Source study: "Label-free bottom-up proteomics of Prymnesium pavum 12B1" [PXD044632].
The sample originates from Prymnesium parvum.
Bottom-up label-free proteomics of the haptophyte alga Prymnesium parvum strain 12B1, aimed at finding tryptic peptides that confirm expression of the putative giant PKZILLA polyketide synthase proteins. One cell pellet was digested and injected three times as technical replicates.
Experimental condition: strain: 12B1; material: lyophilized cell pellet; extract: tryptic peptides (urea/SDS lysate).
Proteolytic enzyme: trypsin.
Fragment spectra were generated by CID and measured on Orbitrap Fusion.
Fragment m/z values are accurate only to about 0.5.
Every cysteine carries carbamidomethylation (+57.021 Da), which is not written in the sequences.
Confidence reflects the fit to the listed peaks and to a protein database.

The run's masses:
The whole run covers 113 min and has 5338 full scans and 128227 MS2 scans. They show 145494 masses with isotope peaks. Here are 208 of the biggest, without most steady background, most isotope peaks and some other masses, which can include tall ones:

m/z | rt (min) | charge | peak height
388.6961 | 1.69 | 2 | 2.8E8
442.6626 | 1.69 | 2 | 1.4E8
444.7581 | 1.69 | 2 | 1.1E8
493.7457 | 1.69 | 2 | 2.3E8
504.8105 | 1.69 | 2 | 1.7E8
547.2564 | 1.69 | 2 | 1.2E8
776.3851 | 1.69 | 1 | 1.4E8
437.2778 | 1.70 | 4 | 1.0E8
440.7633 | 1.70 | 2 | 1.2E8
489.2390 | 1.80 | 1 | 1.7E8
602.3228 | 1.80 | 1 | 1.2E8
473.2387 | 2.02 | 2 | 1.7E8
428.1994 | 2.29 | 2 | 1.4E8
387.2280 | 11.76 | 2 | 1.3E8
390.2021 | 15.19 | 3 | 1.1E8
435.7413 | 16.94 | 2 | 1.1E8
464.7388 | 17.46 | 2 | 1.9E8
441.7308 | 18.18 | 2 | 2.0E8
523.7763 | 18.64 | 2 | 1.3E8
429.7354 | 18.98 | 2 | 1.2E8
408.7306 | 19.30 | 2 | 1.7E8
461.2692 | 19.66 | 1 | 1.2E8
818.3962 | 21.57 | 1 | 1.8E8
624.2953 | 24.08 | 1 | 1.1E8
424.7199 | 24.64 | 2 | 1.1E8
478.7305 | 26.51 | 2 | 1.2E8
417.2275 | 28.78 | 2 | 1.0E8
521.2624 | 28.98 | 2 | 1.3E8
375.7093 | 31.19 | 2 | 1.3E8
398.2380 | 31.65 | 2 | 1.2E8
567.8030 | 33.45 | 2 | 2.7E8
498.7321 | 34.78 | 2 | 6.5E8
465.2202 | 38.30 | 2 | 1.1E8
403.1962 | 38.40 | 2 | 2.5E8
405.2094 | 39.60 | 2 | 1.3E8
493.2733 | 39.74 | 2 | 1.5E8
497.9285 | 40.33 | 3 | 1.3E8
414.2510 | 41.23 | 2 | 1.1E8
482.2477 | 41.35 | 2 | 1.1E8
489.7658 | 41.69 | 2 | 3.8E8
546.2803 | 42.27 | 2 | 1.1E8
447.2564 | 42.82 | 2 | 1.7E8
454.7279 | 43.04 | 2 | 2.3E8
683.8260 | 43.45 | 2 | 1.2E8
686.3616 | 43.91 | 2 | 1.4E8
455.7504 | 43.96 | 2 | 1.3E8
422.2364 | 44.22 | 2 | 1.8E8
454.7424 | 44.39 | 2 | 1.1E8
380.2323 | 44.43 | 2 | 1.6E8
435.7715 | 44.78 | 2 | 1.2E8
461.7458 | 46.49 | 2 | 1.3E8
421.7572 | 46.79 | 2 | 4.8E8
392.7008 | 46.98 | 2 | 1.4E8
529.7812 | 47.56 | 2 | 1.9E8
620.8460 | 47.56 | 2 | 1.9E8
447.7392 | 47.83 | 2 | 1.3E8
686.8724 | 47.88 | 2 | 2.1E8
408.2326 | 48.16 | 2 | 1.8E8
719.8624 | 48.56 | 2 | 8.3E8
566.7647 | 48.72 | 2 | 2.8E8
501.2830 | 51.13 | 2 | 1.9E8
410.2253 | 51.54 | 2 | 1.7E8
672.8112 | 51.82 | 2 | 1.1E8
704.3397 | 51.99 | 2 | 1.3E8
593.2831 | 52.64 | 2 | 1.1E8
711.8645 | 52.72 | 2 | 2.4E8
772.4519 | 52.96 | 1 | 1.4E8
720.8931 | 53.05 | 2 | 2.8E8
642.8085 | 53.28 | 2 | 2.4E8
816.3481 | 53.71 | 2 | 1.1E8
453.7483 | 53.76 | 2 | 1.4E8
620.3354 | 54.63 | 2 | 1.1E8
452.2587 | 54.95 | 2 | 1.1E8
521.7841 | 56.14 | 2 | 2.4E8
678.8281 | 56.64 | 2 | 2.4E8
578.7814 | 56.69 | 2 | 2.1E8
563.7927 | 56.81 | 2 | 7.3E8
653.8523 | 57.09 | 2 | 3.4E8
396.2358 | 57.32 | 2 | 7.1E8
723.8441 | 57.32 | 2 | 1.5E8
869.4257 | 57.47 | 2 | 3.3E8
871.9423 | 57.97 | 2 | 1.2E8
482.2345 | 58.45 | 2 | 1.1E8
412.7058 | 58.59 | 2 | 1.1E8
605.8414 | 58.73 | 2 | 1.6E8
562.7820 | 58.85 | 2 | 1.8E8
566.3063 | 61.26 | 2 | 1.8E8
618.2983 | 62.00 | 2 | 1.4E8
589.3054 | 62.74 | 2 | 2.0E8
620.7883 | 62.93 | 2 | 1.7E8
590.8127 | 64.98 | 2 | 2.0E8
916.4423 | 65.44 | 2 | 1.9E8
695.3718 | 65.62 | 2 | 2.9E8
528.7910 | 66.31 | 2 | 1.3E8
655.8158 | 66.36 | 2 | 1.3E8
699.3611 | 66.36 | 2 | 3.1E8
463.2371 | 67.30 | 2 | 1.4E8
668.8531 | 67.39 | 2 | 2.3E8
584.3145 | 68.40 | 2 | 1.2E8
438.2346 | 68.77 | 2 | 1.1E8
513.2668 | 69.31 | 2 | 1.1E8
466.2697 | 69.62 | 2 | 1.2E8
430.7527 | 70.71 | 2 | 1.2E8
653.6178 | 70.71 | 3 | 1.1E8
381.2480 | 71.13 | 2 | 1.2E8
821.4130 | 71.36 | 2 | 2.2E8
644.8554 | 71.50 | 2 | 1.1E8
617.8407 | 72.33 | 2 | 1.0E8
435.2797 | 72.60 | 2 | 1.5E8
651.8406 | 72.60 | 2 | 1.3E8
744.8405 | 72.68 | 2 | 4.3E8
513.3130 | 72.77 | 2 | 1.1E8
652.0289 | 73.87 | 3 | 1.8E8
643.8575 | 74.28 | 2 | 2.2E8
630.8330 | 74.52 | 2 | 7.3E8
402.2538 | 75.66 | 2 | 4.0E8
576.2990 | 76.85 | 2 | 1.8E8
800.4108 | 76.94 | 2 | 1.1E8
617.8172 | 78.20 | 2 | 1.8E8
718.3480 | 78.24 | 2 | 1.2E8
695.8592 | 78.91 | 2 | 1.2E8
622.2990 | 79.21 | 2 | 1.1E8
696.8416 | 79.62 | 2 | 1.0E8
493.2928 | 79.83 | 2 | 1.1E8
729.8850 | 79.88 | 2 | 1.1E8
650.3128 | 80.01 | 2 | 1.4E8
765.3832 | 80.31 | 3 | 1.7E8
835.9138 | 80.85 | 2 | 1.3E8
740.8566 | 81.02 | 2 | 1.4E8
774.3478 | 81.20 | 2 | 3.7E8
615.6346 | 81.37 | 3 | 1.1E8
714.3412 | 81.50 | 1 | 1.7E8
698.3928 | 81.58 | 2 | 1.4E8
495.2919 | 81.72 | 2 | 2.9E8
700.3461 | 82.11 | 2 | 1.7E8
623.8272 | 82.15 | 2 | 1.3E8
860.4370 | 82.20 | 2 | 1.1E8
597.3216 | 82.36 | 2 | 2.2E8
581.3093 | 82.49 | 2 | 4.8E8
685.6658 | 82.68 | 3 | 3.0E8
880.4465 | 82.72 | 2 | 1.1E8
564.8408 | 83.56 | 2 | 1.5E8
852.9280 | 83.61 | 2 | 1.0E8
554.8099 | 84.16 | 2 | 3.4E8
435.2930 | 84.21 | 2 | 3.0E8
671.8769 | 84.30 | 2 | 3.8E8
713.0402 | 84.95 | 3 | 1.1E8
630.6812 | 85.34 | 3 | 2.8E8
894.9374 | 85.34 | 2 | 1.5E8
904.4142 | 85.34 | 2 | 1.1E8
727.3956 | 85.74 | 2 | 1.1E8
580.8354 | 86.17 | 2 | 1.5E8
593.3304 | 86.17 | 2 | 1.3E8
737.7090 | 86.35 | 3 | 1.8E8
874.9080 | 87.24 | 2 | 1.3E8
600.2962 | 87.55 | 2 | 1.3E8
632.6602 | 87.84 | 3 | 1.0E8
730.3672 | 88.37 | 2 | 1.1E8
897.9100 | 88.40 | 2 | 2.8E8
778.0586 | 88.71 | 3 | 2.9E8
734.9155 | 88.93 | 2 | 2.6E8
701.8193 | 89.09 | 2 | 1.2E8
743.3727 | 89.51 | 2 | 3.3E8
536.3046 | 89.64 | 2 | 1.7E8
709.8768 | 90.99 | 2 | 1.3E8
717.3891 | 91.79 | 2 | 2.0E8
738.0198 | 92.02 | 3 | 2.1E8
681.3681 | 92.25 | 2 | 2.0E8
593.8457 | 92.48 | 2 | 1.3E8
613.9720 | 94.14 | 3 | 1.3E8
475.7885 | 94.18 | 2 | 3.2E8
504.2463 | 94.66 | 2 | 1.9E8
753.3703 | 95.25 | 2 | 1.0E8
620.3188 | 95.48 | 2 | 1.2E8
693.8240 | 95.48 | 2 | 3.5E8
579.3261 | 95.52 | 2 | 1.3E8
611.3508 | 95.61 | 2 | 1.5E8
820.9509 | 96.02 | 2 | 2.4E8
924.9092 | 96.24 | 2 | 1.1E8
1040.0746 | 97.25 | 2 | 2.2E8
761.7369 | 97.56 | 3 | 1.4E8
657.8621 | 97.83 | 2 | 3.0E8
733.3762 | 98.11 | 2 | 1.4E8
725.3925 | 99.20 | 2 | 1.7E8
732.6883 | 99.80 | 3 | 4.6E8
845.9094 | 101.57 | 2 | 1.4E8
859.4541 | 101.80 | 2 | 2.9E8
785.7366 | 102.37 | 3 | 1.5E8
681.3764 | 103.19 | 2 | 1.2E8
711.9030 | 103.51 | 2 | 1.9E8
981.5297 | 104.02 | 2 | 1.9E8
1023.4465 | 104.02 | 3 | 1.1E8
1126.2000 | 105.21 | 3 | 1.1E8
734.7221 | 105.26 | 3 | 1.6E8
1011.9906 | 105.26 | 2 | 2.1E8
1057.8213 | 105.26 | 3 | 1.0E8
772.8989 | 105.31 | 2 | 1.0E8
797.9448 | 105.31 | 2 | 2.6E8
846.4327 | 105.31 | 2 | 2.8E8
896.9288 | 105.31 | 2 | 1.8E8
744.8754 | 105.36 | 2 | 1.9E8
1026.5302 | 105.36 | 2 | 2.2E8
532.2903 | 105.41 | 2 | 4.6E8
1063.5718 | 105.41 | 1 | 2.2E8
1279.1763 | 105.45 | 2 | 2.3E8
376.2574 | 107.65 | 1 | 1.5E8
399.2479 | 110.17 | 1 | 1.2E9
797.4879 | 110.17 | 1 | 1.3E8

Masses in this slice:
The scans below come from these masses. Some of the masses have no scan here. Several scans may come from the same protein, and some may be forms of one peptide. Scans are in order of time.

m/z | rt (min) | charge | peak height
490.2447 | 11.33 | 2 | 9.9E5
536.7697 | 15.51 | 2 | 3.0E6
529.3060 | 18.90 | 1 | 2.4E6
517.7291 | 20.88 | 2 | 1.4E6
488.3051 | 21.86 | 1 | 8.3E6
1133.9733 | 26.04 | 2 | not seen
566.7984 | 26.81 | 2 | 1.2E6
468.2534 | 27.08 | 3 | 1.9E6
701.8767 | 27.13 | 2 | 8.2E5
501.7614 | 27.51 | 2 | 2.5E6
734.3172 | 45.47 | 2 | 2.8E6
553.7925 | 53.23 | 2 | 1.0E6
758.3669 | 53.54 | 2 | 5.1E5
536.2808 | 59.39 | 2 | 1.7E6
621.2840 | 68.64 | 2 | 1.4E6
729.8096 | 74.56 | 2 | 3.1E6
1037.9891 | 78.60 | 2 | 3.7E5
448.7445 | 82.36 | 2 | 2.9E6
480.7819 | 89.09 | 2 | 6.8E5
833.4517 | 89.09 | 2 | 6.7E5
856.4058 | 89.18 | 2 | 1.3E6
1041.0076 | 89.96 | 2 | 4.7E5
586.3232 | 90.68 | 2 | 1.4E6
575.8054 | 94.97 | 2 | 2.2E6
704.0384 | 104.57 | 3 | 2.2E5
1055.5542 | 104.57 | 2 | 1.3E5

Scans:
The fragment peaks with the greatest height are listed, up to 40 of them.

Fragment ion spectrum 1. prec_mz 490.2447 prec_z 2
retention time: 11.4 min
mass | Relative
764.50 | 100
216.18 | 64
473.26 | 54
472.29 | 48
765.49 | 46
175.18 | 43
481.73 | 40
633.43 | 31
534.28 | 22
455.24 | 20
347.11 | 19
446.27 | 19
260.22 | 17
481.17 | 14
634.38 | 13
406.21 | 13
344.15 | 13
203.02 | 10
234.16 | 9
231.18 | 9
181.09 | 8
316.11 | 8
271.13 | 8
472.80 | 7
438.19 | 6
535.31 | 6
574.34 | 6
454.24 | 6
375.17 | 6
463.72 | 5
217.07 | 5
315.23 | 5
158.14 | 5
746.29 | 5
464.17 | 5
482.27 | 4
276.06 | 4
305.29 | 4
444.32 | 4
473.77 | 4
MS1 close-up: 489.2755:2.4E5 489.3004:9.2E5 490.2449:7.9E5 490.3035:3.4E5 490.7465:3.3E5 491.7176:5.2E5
Top candidate: SQMVQTASK
Confidence: very high, 99%
Protein: Calmodulin (AB1Y20_018099, A0AB34JND5)
Peak annotations: b2 216.18; y2 234.16; y3 305.29; b3 347.11; y4 406.21; b4 446.27; parent-H2O²⁺ 481.73; y5 534.28; y5 M+1 535.31; b5 574.34; y6 633.43; y6 M+1 634.38; b7 746.29; y7 764.50; y7 M+1 765.49

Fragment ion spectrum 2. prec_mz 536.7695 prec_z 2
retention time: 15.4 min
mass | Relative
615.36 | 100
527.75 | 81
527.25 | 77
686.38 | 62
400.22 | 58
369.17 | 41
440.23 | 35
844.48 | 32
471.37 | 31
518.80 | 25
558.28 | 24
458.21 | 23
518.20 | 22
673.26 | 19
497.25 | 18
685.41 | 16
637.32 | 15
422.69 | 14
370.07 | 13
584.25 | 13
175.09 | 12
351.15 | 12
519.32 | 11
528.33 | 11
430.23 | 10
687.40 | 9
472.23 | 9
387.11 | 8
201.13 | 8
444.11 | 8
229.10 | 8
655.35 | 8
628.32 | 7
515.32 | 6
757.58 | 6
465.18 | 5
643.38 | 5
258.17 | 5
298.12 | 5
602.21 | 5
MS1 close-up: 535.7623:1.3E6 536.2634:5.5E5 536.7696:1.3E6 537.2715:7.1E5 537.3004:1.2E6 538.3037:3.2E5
Top candidate: EVSAAGSAPQR
Confidence: very high, 99%
Protein: Uncharacterized protein (AB1Y20_003584, A0AB34J7M4)
Peak annotations: y1 175.09; a2 201.13; b2 229.10; b3-H2O 298.12; b4-H2O 369.17; b4-H2O M+1 370.07; b4 387.11; y3 400.22; y9²⁺ 422.69; a5 430.23; b5-H2O 440.23; b5 458.21; y4 471.37; y4 M+1 472.23; b6-H2O 497.25; b6 515.32; parent-H2O²⁺ 527.75; y5 558.28; b7-H2O 584.25; b7 602.21; y6 615.36; b8-H2O 655.35; b8 673.26; y7 686.38; y7 M+1 687.40; y9 844.48

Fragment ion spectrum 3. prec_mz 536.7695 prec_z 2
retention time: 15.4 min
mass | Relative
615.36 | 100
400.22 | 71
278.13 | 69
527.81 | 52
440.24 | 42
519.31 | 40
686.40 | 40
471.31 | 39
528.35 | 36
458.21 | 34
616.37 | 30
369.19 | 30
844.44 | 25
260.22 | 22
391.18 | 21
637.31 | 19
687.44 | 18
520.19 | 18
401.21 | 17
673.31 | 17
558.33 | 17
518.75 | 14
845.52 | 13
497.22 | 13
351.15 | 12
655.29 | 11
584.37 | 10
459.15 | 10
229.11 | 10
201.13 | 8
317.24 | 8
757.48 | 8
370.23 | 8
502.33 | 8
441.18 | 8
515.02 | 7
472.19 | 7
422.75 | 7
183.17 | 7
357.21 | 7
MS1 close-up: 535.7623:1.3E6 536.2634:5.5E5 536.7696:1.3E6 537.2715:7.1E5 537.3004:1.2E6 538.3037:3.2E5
The same precursor as scan 2 and at about the same time. Recurring here: scan 2's b8, y3, y4, y5, y6, y7, y9 and y9²⁺.
Top candidate: EVSAAGSAPQR
Confidence: very high, 99%
Protein: Uncharacterized protein (AB1Y20_003584, A0AB34J7M4)
Peak annotations: a2 201.13; b2 229.11; b4-H2O 369.19; b4-H2O M+1 370.23; y3 400.22; y3 M+1 401.21; y9²⁺ 422.75; b5-H2O 440.24; b5-H2O M+1 441.18; b5 458.21; b5 M+1 459.15; y4 471.31; b6-H2O 497.22; parent-H2O²⁺ 527.81; y5 558.33; b7-H2O 584.37; y6 615.36; y6 M+1 616.37; b8-H2O 655.29; b8 673.31; y7 686.40; y7 M+1 687.44; y8 757.48; y9 844.44; y9 M+1 845.52

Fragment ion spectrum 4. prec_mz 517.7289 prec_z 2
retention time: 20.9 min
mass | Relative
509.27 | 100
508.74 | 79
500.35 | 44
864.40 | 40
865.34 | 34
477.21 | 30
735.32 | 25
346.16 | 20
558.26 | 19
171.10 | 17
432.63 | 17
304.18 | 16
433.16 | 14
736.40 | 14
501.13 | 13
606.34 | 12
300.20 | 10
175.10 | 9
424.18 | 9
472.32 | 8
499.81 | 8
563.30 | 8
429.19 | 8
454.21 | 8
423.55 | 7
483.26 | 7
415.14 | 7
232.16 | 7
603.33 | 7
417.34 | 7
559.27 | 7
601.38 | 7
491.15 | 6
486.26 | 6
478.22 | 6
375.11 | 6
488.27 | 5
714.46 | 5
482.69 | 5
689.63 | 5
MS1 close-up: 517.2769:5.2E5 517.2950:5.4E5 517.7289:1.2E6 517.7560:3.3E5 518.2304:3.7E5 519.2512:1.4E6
Top candidate: AVEEEMNGR
Confidence: very high, 99%
Protein: Calmodulin (AB1Y20_018099, A0AB34JND5)
Peak annotations: b2 171.10; y1 175.10; y2 232.16; b3 300.20; y3 346.16; b4 429.19; y7²⁺ 432.63; y4 477.21; y4 M+1 478.22; parent-H2O²⁺ 508.74; b5 558.26; b5 M+1 559.27; y5 606.34; y6 735.32; y6 M+1 736.40; y7 864.40

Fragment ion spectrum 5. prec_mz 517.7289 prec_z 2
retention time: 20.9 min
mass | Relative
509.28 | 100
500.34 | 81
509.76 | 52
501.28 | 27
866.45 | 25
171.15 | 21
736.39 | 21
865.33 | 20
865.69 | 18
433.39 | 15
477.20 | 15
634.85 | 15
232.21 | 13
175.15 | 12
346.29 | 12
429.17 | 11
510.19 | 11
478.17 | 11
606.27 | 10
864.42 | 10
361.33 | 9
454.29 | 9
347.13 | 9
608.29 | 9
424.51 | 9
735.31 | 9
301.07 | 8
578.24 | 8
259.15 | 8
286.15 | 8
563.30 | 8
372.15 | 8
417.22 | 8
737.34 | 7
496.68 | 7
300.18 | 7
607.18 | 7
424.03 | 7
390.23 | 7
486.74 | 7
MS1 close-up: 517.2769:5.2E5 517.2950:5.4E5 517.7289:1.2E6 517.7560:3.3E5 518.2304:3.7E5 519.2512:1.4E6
Same precursor as scan 4 and at about the same time. The peaks in common include that scan's b4, y1, y2, y3, y4, y5, y6 and y7.
Top candidate: AVEEEMNGR
Confidence: very high, 99%
Protein: Calmodulin (AB1Y20_018099, A0AB34JND5)
Peak annotations: b2 171.15; y1 175.15; y2 232.21; b3 300.18; y3 346.29; b4 429.17; y4 477.20; y5 606.27; y6 735.31; y7 864.42

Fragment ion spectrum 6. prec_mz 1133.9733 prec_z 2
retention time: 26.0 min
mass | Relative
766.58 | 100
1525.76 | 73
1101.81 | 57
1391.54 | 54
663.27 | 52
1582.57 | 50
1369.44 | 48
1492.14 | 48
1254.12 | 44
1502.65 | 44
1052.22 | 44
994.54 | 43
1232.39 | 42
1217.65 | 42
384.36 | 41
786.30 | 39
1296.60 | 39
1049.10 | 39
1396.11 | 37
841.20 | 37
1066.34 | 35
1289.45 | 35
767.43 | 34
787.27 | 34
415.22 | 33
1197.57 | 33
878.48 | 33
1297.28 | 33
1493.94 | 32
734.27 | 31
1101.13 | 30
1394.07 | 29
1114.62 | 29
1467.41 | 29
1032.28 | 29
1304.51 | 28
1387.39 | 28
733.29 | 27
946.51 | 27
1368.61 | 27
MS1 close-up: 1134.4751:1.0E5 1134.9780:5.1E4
Top candidate: SEGSSSQAAASSSYSNPSSSSSSK
Confidence: high, 90%
Protein: Uncharacterized protein (AB1Y20_017762, A0AB34JPC4)
Peak annotations: b7 663.27; b8 734.27; y8 766.58; y8 M+1 767.43; b11-NH3 946.51; b12-H2O 1032.28; y12 1217.65; y13 1304.51; b15 1387.39; y14 1391.54

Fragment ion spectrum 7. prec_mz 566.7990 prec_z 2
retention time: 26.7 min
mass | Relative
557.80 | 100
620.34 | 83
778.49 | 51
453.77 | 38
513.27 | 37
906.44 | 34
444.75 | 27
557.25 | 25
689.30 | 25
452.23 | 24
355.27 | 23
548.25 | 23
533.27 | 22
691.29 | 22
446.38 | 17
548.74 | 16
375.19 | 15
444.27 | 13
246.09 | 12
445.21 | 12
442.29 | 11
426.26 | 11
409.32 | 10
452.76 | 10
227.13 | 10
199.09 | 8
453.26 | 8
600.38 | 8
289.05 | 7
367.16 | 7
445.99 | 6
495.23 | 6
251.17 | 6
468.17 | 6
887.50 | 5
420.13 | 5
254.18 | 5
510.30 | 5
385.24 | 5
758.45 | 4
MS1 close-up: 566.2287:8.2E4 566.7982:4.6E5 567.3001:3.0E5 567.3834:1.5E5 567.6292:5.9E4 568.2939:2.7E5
Top candidate: LLQSASSAEAR
Confidence: very high, 99%
Protein: Protein kinase domain-containing protein (AB1Y20_014837, A0AB34JYM4)
Peak annotations: a2 199.09; b2 227.13; y2 246.09; b3 355.27; y3 375.19; b4 442.29; y9-H2O²⁺ 444.75; y4 446.38; y9²⁺ 453.77; b5-H2O 495.23; y10²⁺ 510.30; b5 513.27; y5 533.27; parent-H2O²⁺ 557.80; b6 600.38; y6 620.34; y7 691.29; b8 758.45; y8 778.49; b9 887.50; y9 906.44

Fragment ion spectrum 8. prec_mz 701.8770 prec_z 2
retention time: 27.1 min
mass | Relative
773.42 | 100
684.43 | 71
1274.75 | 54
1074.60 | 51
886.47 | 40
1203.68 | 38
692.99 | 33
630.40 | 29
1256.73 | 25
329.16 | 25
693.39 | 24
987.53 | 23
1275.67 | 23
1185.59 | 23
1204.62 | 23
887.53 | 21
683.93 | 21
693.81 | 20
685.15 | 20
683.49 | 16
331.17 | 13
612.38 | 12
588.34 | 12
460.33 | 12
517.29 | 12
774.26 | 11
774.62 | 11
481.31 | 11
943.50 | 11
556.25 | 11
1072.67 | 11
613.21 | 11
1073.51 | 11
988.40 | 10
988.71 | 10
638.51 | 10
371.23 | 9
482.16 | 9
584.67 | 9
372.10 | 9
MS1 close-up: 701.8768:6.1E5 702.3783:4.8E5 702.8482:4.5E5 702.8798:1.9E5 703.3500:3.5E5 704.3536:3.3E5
Top candidate: KAESTIANQELAK
Confidence: very high, 99%
Protein: Uncharacterized protein (AB1Y20_003584, A0AB34J7M4)
Peak annotations: b3 329.16; y3 331.17; y4 460.33; b5 517.29; y5 588.34; b6-H2O 612.38; b6 630.40; b7-NH3 or y6-H2O 684.43; parent-H2O²⁺ 692.99; y7 773.42; y7 M+1 774.26; y8 886.47; y8 M+1 887.53; b9 943.50; y9 987.53; y9 M+1 988.40; b10 1072.67; y10 1074.60; b11 1185.59; y11 1203.68; y11 M+1 1204.62; b12 1256.73; y12 1274.75; y12 M+1 1275.67

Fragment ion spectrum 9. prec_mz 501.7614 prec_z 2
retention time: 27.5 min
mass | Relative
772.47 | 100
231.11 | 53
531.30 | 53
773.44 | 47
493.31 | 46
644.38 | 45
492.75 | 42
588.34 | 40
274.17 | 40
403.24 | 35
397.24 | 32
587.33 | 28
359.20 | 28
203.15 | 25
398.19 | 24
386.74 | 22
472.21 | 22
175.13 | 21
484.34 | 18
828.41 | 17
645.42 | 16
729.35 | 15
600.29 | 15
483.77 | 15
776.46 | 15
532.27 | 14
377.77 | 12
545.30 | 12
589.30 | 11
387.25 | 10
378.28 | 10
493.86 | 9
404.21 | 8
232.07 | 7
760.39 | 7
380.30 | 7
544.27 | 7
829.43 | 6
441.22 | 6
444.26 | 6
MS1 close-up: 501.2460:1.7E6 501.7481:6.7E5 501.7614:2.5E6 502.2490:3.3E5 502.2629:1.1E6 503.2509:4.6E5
Top candidate: TEQLQEVR
Confidence: very high, 99%
Protein: Uncharacterized protein (AB1Y20_003584, A0AB34J7M4)
Peak annotations: y1 175.13; a2 203.15; b2 231.11; y2 274.17; b3 359.20; y6-H2O²⁺ 377.77; y6²⁺ 386.74; y3 403.24; y3 M+1 404.21; a4 444.26; b4 472.21; parent-H2O²⁺ 492.75; y4 531.30; y4 M+1 532.27; b5 600.29; y5 644.38; y5 M+1 645.42; b6 729.35; y6 772.47; y6 M+1 773.44; b7 828.41; b7 M+1 829.43

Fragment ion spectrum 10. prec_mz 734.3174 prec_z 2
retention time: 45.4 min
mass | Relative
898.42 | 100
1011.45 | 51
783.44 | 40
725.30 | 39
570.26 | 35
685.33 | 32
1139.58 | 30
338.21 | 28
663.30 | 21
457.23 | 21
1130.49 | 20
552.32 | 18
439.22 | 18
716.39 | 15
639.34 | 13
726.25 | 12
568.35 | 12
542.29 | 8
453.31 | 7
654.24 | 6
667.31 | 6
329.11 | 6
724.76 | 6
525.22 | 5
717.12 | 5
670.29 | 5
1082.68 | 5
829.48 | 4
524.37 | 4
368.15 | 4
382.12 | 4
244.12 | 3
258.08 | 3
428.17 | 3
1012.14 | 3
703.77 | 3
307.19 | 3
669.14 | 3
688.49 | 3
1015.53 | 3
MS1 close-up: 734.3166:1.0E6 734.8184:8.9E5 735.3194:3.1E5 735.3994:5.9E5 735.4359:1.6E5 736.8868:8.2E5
Top candidate: AAGEGAIDGSADDYR
Confidence: very high, 99%
Protein: Right handed beta helix domain-containing protein (AB1Y20_006368, A0AB34J4X1)
Peak annotations: b4 329.11; y2 338.21; b5-H2O 368.15; b6-H2O 439.22; y3 453.31; b6 457.23; b7-H2O 552.32; y4 568.35; b7 or y11²⁺ 570.26; y5 639.34; y13²⁺ 663.30; b8-H2O 667.31; b8 685.33; parent-H2O²⁺ 725.30; y7 783.44; b10 829.48; y8 898.42; y9 1011.45; b12 1015.53; y10 1082.68; b13 1130.49; y11 1139.58

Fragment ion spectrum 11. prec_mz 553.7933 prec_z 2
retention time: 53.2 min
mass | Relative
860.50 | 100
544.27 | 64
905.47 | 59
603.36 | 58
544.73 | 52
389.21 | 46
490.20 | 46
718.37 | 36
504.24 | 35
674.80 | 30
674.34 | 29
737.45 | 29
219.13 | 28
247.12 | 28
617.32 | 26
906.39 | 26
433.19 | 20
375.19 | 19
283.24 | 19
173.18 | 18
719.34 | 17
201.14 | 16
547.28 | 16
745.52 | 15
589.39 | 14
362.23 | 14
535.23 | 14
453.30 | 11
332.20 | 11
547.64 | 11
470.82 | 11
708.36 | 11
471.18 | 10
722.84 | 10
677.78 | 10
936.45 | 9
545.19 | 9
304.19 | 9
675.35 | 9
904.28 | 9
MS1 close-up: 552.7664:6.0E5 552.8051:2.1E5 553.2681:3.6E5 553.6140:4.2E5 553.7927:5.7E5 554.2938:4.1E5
Top candidate: VFDAALTGGGAK
Confidence: very high, 99%
Protein: Protein kinase domain-containing protein (AB1Y20_014837, A0AB34JYM4)
Peak annotations: y2-NH3 201.14; a2 219.13; b2 247.12; y4 332.20; b3 362.23; y5 389.21; b4 433.19; y6 490.20; b5 504.24; parent-H2O²⁺ 544.73; y7 603.36; b6 617.32; y8 674.34; b7 718.37; b7 M+1 719.34; y9 745.52; y10 860.50

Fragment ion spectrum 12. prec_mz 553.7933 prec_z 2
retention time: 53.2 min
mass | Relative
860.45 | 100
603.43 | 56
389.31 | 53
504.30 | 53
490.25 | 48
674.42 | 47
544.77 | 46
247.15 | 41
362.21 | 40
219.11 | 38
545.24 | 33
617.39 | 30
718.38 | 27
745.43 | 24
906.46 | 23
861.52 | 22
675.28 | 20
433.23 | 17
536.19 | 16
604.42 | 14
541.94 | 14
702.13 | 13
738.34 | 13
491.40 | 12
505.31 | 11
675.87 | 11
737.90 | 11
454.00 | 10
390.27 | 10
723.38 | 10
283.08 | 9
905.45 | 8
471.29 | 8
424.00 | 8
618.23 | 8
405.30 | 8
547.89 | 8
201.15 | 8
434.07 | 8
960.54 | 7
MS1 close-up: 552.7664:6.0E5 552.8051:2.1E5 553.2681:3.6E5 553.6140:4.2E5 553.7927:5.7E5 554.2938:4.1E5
The same precursor as scan 11 and at about the same time. Recurring here: scan 11's b6, b7, y5, y6, y7, y8, y9 and y10.
Top candidate: VFDAALTGGGAK
Confidence: very high, 99%
Protein: Protein kinase domain-containing protein (AB1Y20_014837, A0AB34JYM4)
Peak annotations: y2-NH3 201.15; a2 219.11; b2 247.15; b3 362.21; y5 389.31; y5 M+1 390.27; a4 405.30; b4 433.23; y6 490.25; y6 M+1 491.40; b5 504.30; b5 M+1 505.31; parent-H2O²⁺ 544.77; y7 603.43; y7 M+1 604.42; b6 617.39; b6 M+1 618.23; y8 674.42; y8 M+1 675.28; b7 718.38; y9 745.43; y10 860.45; y10 M+1 861.52; b11 960.54

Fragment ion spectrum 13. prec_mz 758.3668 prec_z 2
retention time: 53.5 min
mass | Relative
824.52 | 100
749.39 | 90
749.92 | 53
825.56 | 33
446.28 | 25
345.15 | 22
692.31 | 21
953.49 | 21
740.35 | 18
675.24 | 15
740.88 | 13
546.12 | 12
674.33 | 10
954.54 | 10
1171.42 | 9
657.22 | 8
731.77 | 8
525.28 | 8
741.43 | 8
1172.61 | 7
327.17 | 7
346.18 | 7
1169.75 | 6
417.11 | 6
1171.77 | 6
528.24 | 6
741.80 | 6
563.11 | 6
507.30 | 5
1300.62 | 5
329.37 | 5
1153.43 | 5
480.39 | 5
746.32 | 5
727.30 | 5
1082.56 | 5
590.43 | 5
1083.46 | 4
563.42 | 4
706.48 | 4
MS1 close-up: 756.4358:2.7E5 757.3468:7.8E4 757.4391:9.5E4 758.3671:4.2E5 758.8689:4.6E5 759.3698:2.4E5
Top candidate: QSMSEEPPALTPTK
Confidence: very high, 99%
Protein: Calmodulin (AB1Y20_018099, A0AB34JND5)
Peak annotations: y3-H2O 327.17; y3 345.15; b4-NH3 417.11; y4 446.28; b5-NH3 546.12; b5 563.11; b6-H2O 674.33; b6-NH3 675.24; b6 692.31; y7 727.30; parent-H2O²⁺ 749.39; y8 824.52; y8 M+1 825.56; y9 953.49; y9 M+1 954.54; y10 1082.56; b11-H2O 1153.43; y11 1169.75; b11 1171.42; y12 1300.62

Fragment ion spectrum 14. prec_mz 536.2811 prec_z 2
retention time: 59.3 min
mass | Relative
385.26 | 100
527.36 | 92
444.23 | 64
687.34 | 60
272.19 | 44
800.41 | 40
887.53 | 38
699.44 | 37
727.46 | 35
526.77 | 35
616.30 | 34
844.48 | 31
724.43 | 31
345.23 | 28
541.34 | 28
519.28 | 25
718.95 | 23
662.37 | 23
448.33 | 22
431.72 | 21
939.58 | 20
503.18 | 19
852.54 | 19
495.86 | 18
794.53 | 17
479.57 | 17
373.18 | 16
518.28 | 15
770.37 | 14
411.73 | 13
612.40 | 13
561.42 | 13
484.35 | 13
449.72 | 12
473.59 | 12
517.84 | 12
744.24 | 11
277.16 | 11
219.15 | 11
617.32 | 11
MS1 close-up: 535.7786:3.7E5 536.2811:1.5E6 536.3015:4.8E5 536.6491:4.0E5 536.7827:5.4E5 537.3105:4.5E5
Top candidate: ALCDAGVLPR
Confidence: very high, 99%
Protein: Uncharacterized protein (AB1Y20_003584, A0AB34J7M4)
Peak annotations: y2 272.19; b3 345.23; y3 385.26; y8²⁺ 444.23; y4 484.35; parent-H2O²⁺ 527.36; y5 541.34; y6 612.40; b7 687.34; y7 727.46; b8 800.41; y8 887.53

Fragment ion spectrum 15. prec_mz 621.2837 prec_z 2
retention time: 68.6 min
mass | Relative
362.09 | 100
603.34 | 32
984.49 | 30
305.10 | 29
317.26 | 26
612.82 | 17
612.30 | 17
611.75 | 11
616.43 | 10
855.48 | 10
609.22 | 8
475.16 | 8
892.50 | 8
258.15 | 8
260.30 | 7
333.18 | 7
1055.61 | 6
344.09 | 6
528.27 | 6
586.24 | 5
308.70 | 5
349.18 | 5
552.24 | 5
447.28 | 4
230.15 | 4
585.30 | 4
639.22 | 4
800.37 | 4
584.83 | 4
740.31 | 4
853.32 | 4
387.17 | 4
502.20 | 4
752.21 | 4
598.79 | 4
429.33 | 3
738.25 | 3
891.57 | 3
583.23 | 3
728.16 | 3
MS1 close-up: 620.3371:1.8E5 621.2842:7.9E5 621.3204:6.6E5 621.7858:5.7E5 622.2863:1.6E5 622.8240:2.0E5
Top candidate: WAEDTSEYLK
Confidence: very high, 99%
Protein: Calmodulin (AB1Y20_018099, A0AB34JND5)
Peak annotations: a2 230.15; b2 258.15; y2 260.30; y6-H2O²⁺ 362.09; b3 387.17; b4 502.20; y9²⁺ 528.27; y4 552.24; b5-H2O 585.30; b5-NH3 586.24; b5 603.34; parent-H2O²⁺ 612.30; y7 855.48; y8 984.49; y9 1055.61

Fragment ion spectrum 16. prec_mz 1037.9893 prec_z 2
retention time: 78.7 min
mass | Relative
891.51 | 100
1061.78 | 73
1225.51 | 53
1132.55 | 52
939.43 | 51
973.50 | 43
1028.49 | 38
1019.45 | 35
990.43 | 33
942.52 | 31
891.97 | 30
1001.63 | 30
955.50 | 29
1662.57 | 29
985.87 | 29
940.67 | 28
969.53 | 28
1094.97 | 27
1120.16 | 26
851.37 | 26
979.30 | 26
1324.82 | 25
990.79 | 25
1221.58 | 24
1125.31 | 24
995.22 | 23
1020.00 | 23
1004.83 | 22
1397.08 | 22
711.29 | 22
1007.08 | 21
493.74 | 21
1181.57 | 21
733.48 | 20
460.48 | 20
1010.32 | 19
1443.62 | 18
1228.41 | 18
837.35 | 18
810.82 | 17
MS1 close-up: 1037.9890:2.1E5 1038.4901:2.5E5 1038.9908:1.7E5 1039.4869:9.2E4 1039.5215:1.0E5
Top candidate: GQNINDDDAAAVGTTMQVVR
Confidence: high, 90%
Protein: Protein kinase domain-containing protein (AB1Y20_014837, A0AB34JYM4)
Peak annotations: y6 733.48; y8 891.51; y9-NH3 973.50; y9 990.43; y10 1061.78; y11 1132.55; b15 1443.62; y16 1662.57

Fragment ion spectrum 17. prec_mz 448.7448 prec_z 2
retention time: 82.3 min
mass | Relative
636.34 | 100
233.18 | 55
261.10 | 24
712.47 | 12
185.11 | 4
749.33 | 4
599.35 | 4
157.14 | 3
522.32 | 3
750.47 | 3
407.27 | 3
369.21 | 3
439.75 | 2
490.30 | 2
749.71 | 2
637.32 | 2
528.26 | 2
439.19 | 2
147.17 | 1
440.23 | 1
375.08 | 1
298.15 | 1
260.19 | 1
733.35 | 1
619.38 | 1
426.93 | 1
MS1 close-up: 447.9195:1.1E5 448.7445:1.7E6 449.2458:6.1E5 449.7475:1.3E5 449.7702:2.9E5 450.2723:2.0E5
Top candidate: FINDFLK
Confidence: very high, 99%
Protein: Calmodulin (AB1Y20_018099, A0AB34JND5)
Peak annotations: y1 147.17; a2 233.18; y2 260.19; b2 261.10; y3 407.27; parent-H2O²⁺ 439.75; b4 490.30; y4 522.32; y5 636.34; y6 749.33

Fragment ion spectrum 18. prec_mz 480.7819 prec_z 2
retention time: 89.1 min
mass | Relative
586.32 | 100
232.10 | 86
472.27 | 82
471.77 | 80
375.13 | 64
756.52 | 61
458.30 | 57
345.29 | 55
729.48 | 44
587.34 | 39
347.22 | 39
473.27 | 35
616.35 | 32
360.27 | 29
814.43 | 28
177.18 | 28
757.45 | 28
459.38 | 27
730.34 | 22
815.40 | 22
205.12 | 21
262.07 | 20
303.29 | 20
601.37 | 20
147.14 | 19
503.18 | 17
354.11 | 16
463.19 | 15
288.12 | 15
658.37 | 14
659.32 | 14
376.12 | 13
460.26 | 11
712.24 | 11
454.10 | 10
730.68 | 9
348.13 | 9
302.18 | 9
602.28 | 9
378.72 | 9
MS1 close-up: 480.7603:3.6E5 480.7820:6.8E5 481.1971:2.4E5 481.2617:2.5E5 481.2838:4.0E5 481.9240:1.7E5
Top candidate: GFGLQLIGR
Confidence: very high, 99%
Protein: Protein kinase domain-containing protein (AB1Y20_014837, A0AB34JYM4)
Peak annotations: a2 177.18; b2 205.12; y2 232.10; b3 262.07; y3 345.29; b4 375.13; b4 M+1 376.12; y7²⁺ 378.72; y4 458.30; parent-H2O²⁺ 471.77; b5 503.18; y5 586.32; y5 M+1 587.34; b6 616.35; b7 729.48; b7 M+1 730.34; y7 756.52; y7 M+1 757.45

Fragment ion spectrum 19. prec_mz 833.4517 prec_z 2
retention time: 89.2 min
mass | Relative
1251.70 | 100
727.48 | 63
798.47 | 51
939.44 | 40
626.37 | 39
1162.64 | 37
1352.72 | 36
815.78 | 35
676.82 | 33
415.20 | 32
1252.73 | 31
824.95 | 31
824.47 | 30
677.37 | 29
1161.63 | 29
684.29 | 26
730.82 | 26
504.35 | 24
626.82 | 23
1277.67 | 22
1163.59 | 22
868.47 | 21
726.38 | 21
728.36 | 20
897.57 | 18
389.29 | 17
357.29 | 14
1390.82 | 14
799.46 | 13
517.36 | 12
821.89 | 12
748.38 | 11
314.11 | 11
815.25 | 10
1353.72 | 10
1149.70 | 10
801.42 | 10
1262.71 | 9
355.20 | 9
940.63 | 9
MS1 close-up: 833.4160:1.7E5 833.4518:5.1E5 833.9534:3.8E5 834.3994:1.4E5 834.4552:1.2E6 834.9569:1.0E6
Top candidate: DVVTPEQVAPILQEK
Confidence: very high, 99%
Protein: Calmodulin (AB1Y20_018099, A0AB34JND5)
Peak annotations: b3 314.11; b4 415.20; y9-H2O²⁺ 504.35; y4 517.36; y11²⁺ 626.37; y12²⁺ 676.82; y13²⁺ 726.38; y6 727.48; y6 M+1 728.36; y7 798.47; y7 M+1 799.46; parent-H2O²⁺ 824.47; b8 868.47; y8 897.57; b9 939.44; b9 M+1 940.63; b11 1149.70; y11 1251.70; y11 M+1 1252.73; b12 1262.71; y12 1352.72; y12 M+1 1353.72; b13 1390.82

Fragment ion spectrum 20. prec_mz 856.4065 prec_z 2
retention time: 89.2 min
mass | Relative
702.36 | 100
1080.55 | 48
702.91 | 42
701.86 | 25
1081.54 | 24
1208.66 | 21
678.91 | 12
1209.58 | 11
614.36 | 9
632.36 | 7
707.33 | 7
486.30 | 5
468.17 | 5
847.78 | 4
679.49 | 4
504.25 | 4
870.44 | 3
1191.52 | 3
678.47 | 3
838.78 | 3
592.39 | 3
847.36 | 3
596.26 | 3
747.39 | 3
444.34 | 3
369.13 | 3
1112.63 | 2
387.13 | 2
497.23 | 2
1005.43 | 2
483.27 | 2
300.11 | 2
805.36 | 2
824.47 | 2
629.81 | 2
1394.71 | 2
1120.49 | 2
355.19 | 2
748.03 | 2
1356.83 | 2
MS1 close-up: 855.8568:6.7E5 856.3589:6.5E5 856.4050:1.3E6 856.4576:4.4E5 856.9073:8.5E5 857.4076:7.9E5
Top candidate: MSVSVQPLYDTMNAR
Confidence: very high, 99%
Protein: Right handed beta helix domain-containing protein (AB1Y20_006368, A0AB34J4X1)
Peak annotations: b3-H2O 300.11; b4-H2O 387.13; y8-H2O²⁺ 483.27; b5-H2O 486.30; b5 504.25; y5 592.39; b6-H2O 614.36; b6 632.36; y6 707.33; y13²⁺ 747.39; b8-H2O 824.47; parent-H2O²⁺ 847.36; y7 870.44; b9 1005.43; y9 1080.55; y9 M+1 1081.54; b10 1120.49; y10-NH3 1191.52; y10 1208.66; y10 M+1 1209.58; y12 1394.71

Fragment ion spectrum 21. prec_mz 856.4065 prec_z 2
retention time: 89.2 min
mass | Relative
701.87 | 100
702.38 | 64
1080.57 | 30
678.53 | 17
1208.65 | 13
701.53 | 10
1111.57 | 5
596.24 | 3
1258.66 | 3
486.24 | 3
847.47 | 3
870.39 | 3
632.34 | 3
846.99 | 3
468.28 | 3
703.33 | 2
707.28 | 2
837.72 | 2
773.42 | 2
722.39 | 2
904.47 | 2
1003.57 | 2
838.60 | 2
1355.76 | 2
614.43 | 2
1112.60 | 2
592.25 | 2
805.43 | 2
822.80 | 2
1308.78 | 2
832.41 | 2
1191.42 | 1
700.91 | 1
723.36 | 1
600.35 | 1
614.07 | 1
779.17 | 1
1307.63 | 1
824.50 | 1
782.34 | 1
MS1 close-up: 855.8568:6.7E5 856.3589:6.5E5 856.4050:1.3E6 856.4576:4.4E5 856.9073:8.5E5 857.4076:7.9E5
Same precursor as scan 20 and at about the same time. Recurring here: that scan's b6, y6, y7, y9 and y10.
Top candidate: MSVSVQPLYDTMNAR
Confidence: high, 90%
Protein: Right handed beta helix domain-containing protein (AB1Y20_006368, A0AB34J4X1)
Peak annotations: b5-H2O 486.24; b6 632.34; a7 701.53; y6 707.28; b8-H2O 824.50; parent-H2O²⁺ 847.47; y7 870.39; y9 1080.57; y10 1208.65

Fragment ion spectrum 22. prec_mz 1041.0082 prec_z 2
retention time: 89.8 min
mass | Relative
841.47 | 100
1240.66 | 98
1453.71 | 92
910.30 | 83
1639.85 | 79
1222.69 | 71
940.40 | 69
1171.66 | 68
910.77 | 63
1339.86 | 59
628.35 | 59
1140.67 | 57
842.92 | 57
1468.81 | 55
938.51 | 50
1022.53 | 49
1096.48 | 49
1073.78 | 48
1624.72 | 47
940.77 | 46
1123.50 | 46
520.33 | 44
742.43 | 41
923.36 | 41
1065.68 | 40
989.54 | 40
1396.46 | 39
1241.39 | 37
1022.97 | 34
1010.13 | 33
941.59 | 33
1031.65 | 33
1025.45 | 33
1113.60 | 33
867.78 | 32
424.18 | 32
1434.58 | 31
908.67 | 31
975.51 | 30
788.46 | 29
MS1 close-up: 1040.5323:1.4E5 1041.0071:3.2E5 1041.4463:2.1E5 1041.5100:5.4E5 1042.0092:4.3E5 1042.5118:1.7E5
Top candidate: ALAEEVEVNTDPNAWPTPK
Confidence: high, 90%
Protein: Uncharacterized protein (AB1Y20_003584, A0AB34J7M4)
Peak annotations: y5 628.35; b7 742.43; b8 841.47; y9 1025.45; b11 1171.66; y11 1240.66; y12 1339.86; b14 1453.71; y13 1468.81; b15 1639.85

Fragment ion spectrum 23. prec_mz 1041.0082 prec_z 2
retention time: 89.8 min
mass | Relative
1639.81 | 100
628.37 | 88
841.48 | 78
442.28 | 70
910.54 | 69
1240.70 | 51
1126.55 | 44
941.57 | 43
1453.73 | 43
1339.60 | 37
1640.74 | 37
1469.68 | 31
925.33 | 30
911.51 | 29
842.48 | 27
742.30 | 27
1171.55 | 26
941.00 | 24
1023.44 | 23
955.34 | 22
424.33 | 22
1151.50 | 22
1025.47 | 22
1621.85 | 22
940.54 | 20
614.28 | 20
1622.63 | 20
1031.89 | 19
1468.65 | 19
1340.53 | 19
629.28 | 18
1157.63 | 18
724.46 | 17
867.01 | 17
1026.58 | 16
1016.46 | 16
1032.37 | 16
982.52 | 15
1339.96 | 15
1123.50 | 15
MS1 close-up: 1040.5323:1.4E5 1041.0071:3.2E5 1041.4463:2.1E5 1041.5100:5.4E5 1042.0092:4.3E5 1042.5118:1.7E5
Same precursor as scan 22 and at about the same time. Shared peaks include that scan's b11, b14, b15, y5, y9, y11, y12 and y13.
Top candidate: ALAEEVEVNTDPNAWPTPK
Confidence: high, 90%
Protein: Uncharacterized protein (AB1Y20_003584, A0AB34J7M4)
Peak annotations: y4-H2O 424.33; y4 442.28; y5 628.37; y5 M+1 629.28; b7-H2O 724.46; b7 742.30; b8 841.48; b8 M+1 842.48; y8 910.54; y8 M+1 911.51; b9 955.34; y9 1025.47; y9 M+1 1026.58; parent-H2O²⁺ 1031.89; y10 1126.55; b11 1171.55; y11 1240.70; y12 1339.60; b14 1453.73; y13 1468.65; b15-H2O 1621.85; b15 1639.81; b15 M+1 1640.74

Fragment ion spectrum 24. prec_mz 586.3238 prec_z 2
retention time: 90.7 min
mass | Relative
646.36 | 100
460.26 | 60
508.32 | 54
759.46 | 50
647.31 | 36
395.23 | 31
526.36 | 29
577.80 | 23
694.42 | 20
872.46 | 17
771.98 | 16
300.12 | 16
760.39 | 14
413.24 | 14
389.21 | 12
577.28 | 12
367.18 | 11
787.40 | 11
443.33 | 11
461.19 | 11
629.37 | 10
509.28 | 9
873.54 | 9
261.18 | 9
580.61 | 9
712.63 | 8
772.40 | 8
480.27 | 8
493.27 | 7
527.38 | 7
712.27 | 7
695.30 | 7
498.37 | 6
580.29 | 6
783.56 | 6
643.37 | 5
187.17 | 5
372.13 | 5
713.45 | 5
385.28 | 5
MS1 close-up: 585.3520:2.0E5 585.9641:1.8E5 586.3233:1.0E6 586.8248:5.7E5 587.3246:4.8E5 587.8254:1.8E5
Top candidate: EGLLLWAQNK
Confidence: very high, 99%
Protein: Calmodulin (AB1Y20_018099, A0AB34JND5)
Peak annotations: b2 187.17; y2 261.18; b3 300.12; y3-NH3 372.13; a4 385.28; y3 389.21; b4-H2O 395.23; b4 413.24; y4-NH3 443.33; y4 460.26; y4 M+1 461.19; y8²⁺ 493.27; a5 498.37; b5-H2O 508.32; b5-H2O M+1 509.28; b5 526.36; b5 M+1 527.38; parent-H2O²⁺ 577.28; y5-NH3 629.37; y5 646.36; y5 M+1 647.31; b6-H2O 694.42; b6-H2O M+1 695.30; b6 712.27; y6 759.46; y6 M+1 760.39; b7 783.56; y7 872.46; y7 M+1 873.54

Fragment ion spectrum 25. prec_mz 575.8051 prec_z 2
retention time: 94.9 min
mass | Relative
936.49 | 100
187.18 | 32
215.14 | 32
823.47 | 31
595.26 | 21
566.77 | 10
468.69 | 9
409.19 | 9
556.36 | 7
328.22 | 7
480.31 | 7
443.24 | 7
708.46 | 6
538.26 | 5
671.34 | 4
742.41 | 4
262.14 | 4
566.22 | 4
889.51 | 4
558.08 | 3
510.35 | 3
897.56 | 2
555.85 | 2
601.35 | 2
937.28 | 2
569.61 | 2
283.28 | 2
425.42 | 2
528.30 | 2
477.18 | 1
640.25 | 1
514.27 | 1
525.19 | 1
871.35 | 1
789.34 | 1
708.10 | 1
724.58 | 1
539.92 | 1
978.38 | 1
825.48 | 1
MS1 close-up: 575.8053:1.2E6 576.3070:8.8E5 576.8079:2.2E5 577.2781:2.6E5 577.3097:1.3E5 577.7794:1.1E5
Top candidate: TIIDLDAFSR
Confidence: very high, 99%
Protein: Calmodulin (AB1Y20_018099, A0AB34JND5)
Peak annotations: a2 187.18; b2 215.14; y2 262.14; b3 328.22; y3 409.19; b4 443.24; y8²⁺ 468.69; y4 480.31; b5-H2O 538.26; b5 556.36; parent-H2O²⁺ 566.77; y5 595.26; b6 671.34; y6 708.46; b7 742.41; y7 823.47; b8 889.51; y8 936.49

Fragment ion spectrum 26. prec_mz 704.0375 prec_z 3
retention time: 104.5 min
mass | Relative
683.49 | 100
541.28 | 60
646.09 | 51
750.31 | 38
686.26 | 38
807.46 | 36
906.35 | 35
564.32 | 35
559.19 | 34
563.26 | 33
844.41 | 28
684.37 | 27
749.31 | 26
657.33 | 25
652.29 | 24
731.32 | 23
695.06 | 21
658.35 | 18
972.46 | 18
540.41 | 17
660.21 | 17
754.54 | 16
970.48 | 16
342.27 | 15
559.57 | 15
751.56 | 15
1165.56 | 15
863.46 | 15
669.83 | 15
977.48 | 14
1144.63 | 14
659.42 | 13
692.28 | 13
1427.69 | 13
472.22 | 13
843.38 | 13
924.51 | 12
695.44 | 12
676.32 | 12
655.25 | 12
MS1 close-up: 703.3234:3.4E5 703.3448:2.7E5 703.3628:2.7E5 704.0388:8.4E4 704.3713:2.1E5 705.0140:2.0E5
Top candidate: GVPAFCVLQDPTAAPVLQAR
Confidence: high, 90%
Protein: Tetrahydrofolate synthase (AB1Y20_001349, A0AB34KCA9)
Peak annotations: y6²⁺ 342.27; b5 472.22; b13-H2O²⁺ 669.83; y6 683.49; y6 M+1 684.37; b7 731.32; y8-H2O 807.46; b8 844.41; b9 972.46; y18²⁺ 977.48; b14 1427.69

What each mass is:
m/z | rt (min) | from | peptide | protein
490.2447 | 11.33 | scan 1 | SQMVQTASK | Calmodulin (A0AB34JND5)
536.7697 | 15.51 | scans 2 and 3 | EVSAAGSAPQR | Uncharacterized protein (A0AB34J7M4)
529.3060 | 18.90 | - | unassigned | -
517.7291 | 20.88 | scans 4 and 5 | AVEEEMNGR | Calmodulin (A0AB34JND5)
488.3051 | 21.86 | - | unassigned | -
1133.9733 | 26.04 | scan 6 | SEGSSSQAAASSSYSNPSSSSSSK | Uncharacterized protein (A0AB34JPC4)
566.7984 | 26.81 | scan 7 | LLQSASSAEAR | Protein kinase domain-containing protein (A0AB34JYM4)
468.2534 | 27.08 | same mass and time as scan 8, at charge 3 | KAESTIANQELAK | Uncharacterized protein (A0AB34J7M4)
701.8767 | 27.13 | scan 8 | KAESTIANQELAK | Uncharacterized protein (A0AB34J7M4)
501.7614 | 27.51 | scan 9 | TEQLQEVR | Uncharacterized protein (A0AB34J7M4)
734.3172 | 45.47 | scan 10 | AAGEGAIDGSADDYR | Right handed beta helix domain-containing protein (A0AB34J4X1)
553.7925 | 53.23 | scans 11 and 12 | VFDAALTGGGAK | Protein kinase domain-containing protein (A0AB34JYM4)
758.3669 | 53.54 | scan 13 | QSMSEEPPALTPTK | Calmodulin (A0AB34JND5)
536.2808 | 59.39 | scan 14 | ALCDAGVLPR | Uncharacterized protein (A0AB34J7M4)
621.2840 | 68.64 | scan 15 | WAEDTSEYLK | Calmodulin (A0AB34JND5)
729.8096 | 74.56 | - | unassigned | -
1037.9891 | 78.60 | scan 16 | GQNINDDDAAAVGTTMQVVR | Protein kinase domain-containing protein (A0AB34JYM4)
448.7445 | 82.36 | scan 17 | FINDFLK | Calmodulin (A0AB34JND5)
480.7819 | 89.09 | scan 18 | GFGLQLIGR | Protein kinase domain-containing protein (A0AB34JYM4)
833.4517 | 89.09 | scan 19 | DVVTPEQVAPILQEK | Calmodulin (A0AB34JND5)
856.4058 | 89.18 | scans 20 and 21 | MSVSVQPLYDTMNAR | Right handed beta helix domain-containing protein (A0AB34J4X1)
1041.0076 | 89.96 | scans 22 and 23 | ALAEEVEVNTDPNAWPTPK | Uncharacterized protein (A0AB34J7M4)
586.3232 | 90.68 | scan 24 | EGLLLWAQNK | Calmodulin (A0AB34JND5)
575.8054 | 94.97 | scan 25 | TIIDLDAFSR | Calmodulin (A0AB34JND5)
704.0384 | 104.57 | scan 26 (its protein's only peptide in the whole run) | GVPAFCVLQDPTAAPVLQAR | Tetrahydrofolate synthase (A0AB34KCA9) (rests on one peptide)
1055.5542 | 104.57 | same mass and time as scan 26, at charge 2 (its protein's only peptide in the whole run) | GVPAFCVLQDPTAAPVLQAR | Tetrahydrofolate synthase (A0AB34KCA9) (rests on one peptide)

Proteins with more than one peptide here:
- Scans 1, 4, 5, 13, 15, 17, 19, 24 and 25: 8 peptides of Calmodulin (AB1Y20_018099, A0AB34JND5). These scans cover residues 79-85, 131-140, 410-418, 502-515, 592-600, 679-688, 958-967 and 994-1008 of its 1038 residues.
- Scans 2, 3, 8, 9, 14, 22 and 23: 5 peptides of Uncharacterized protein (AB1Y20_003584, A0AB34J7M4). These scans cover residues 96-114, 179-188, 287-299, 326-336 and 360-367 of its 522 residues.
- Scans 7, 11, 12, 16 and 18: 4 peptides of Protein kinase domain-containing protein (AB1Y20_014837, A0AB34JYM4). These scans cover residues 79-98, 467-478, 768-778 and 797-805 of its 825 residues.
- Scans 10, 20 and 21: 2 peptides of Right handed beta helix domain-containing protein (AB1Y20_006368, A0AB34J4X1). These scans cover residues 481-495 and 543-557 of its 572 residues.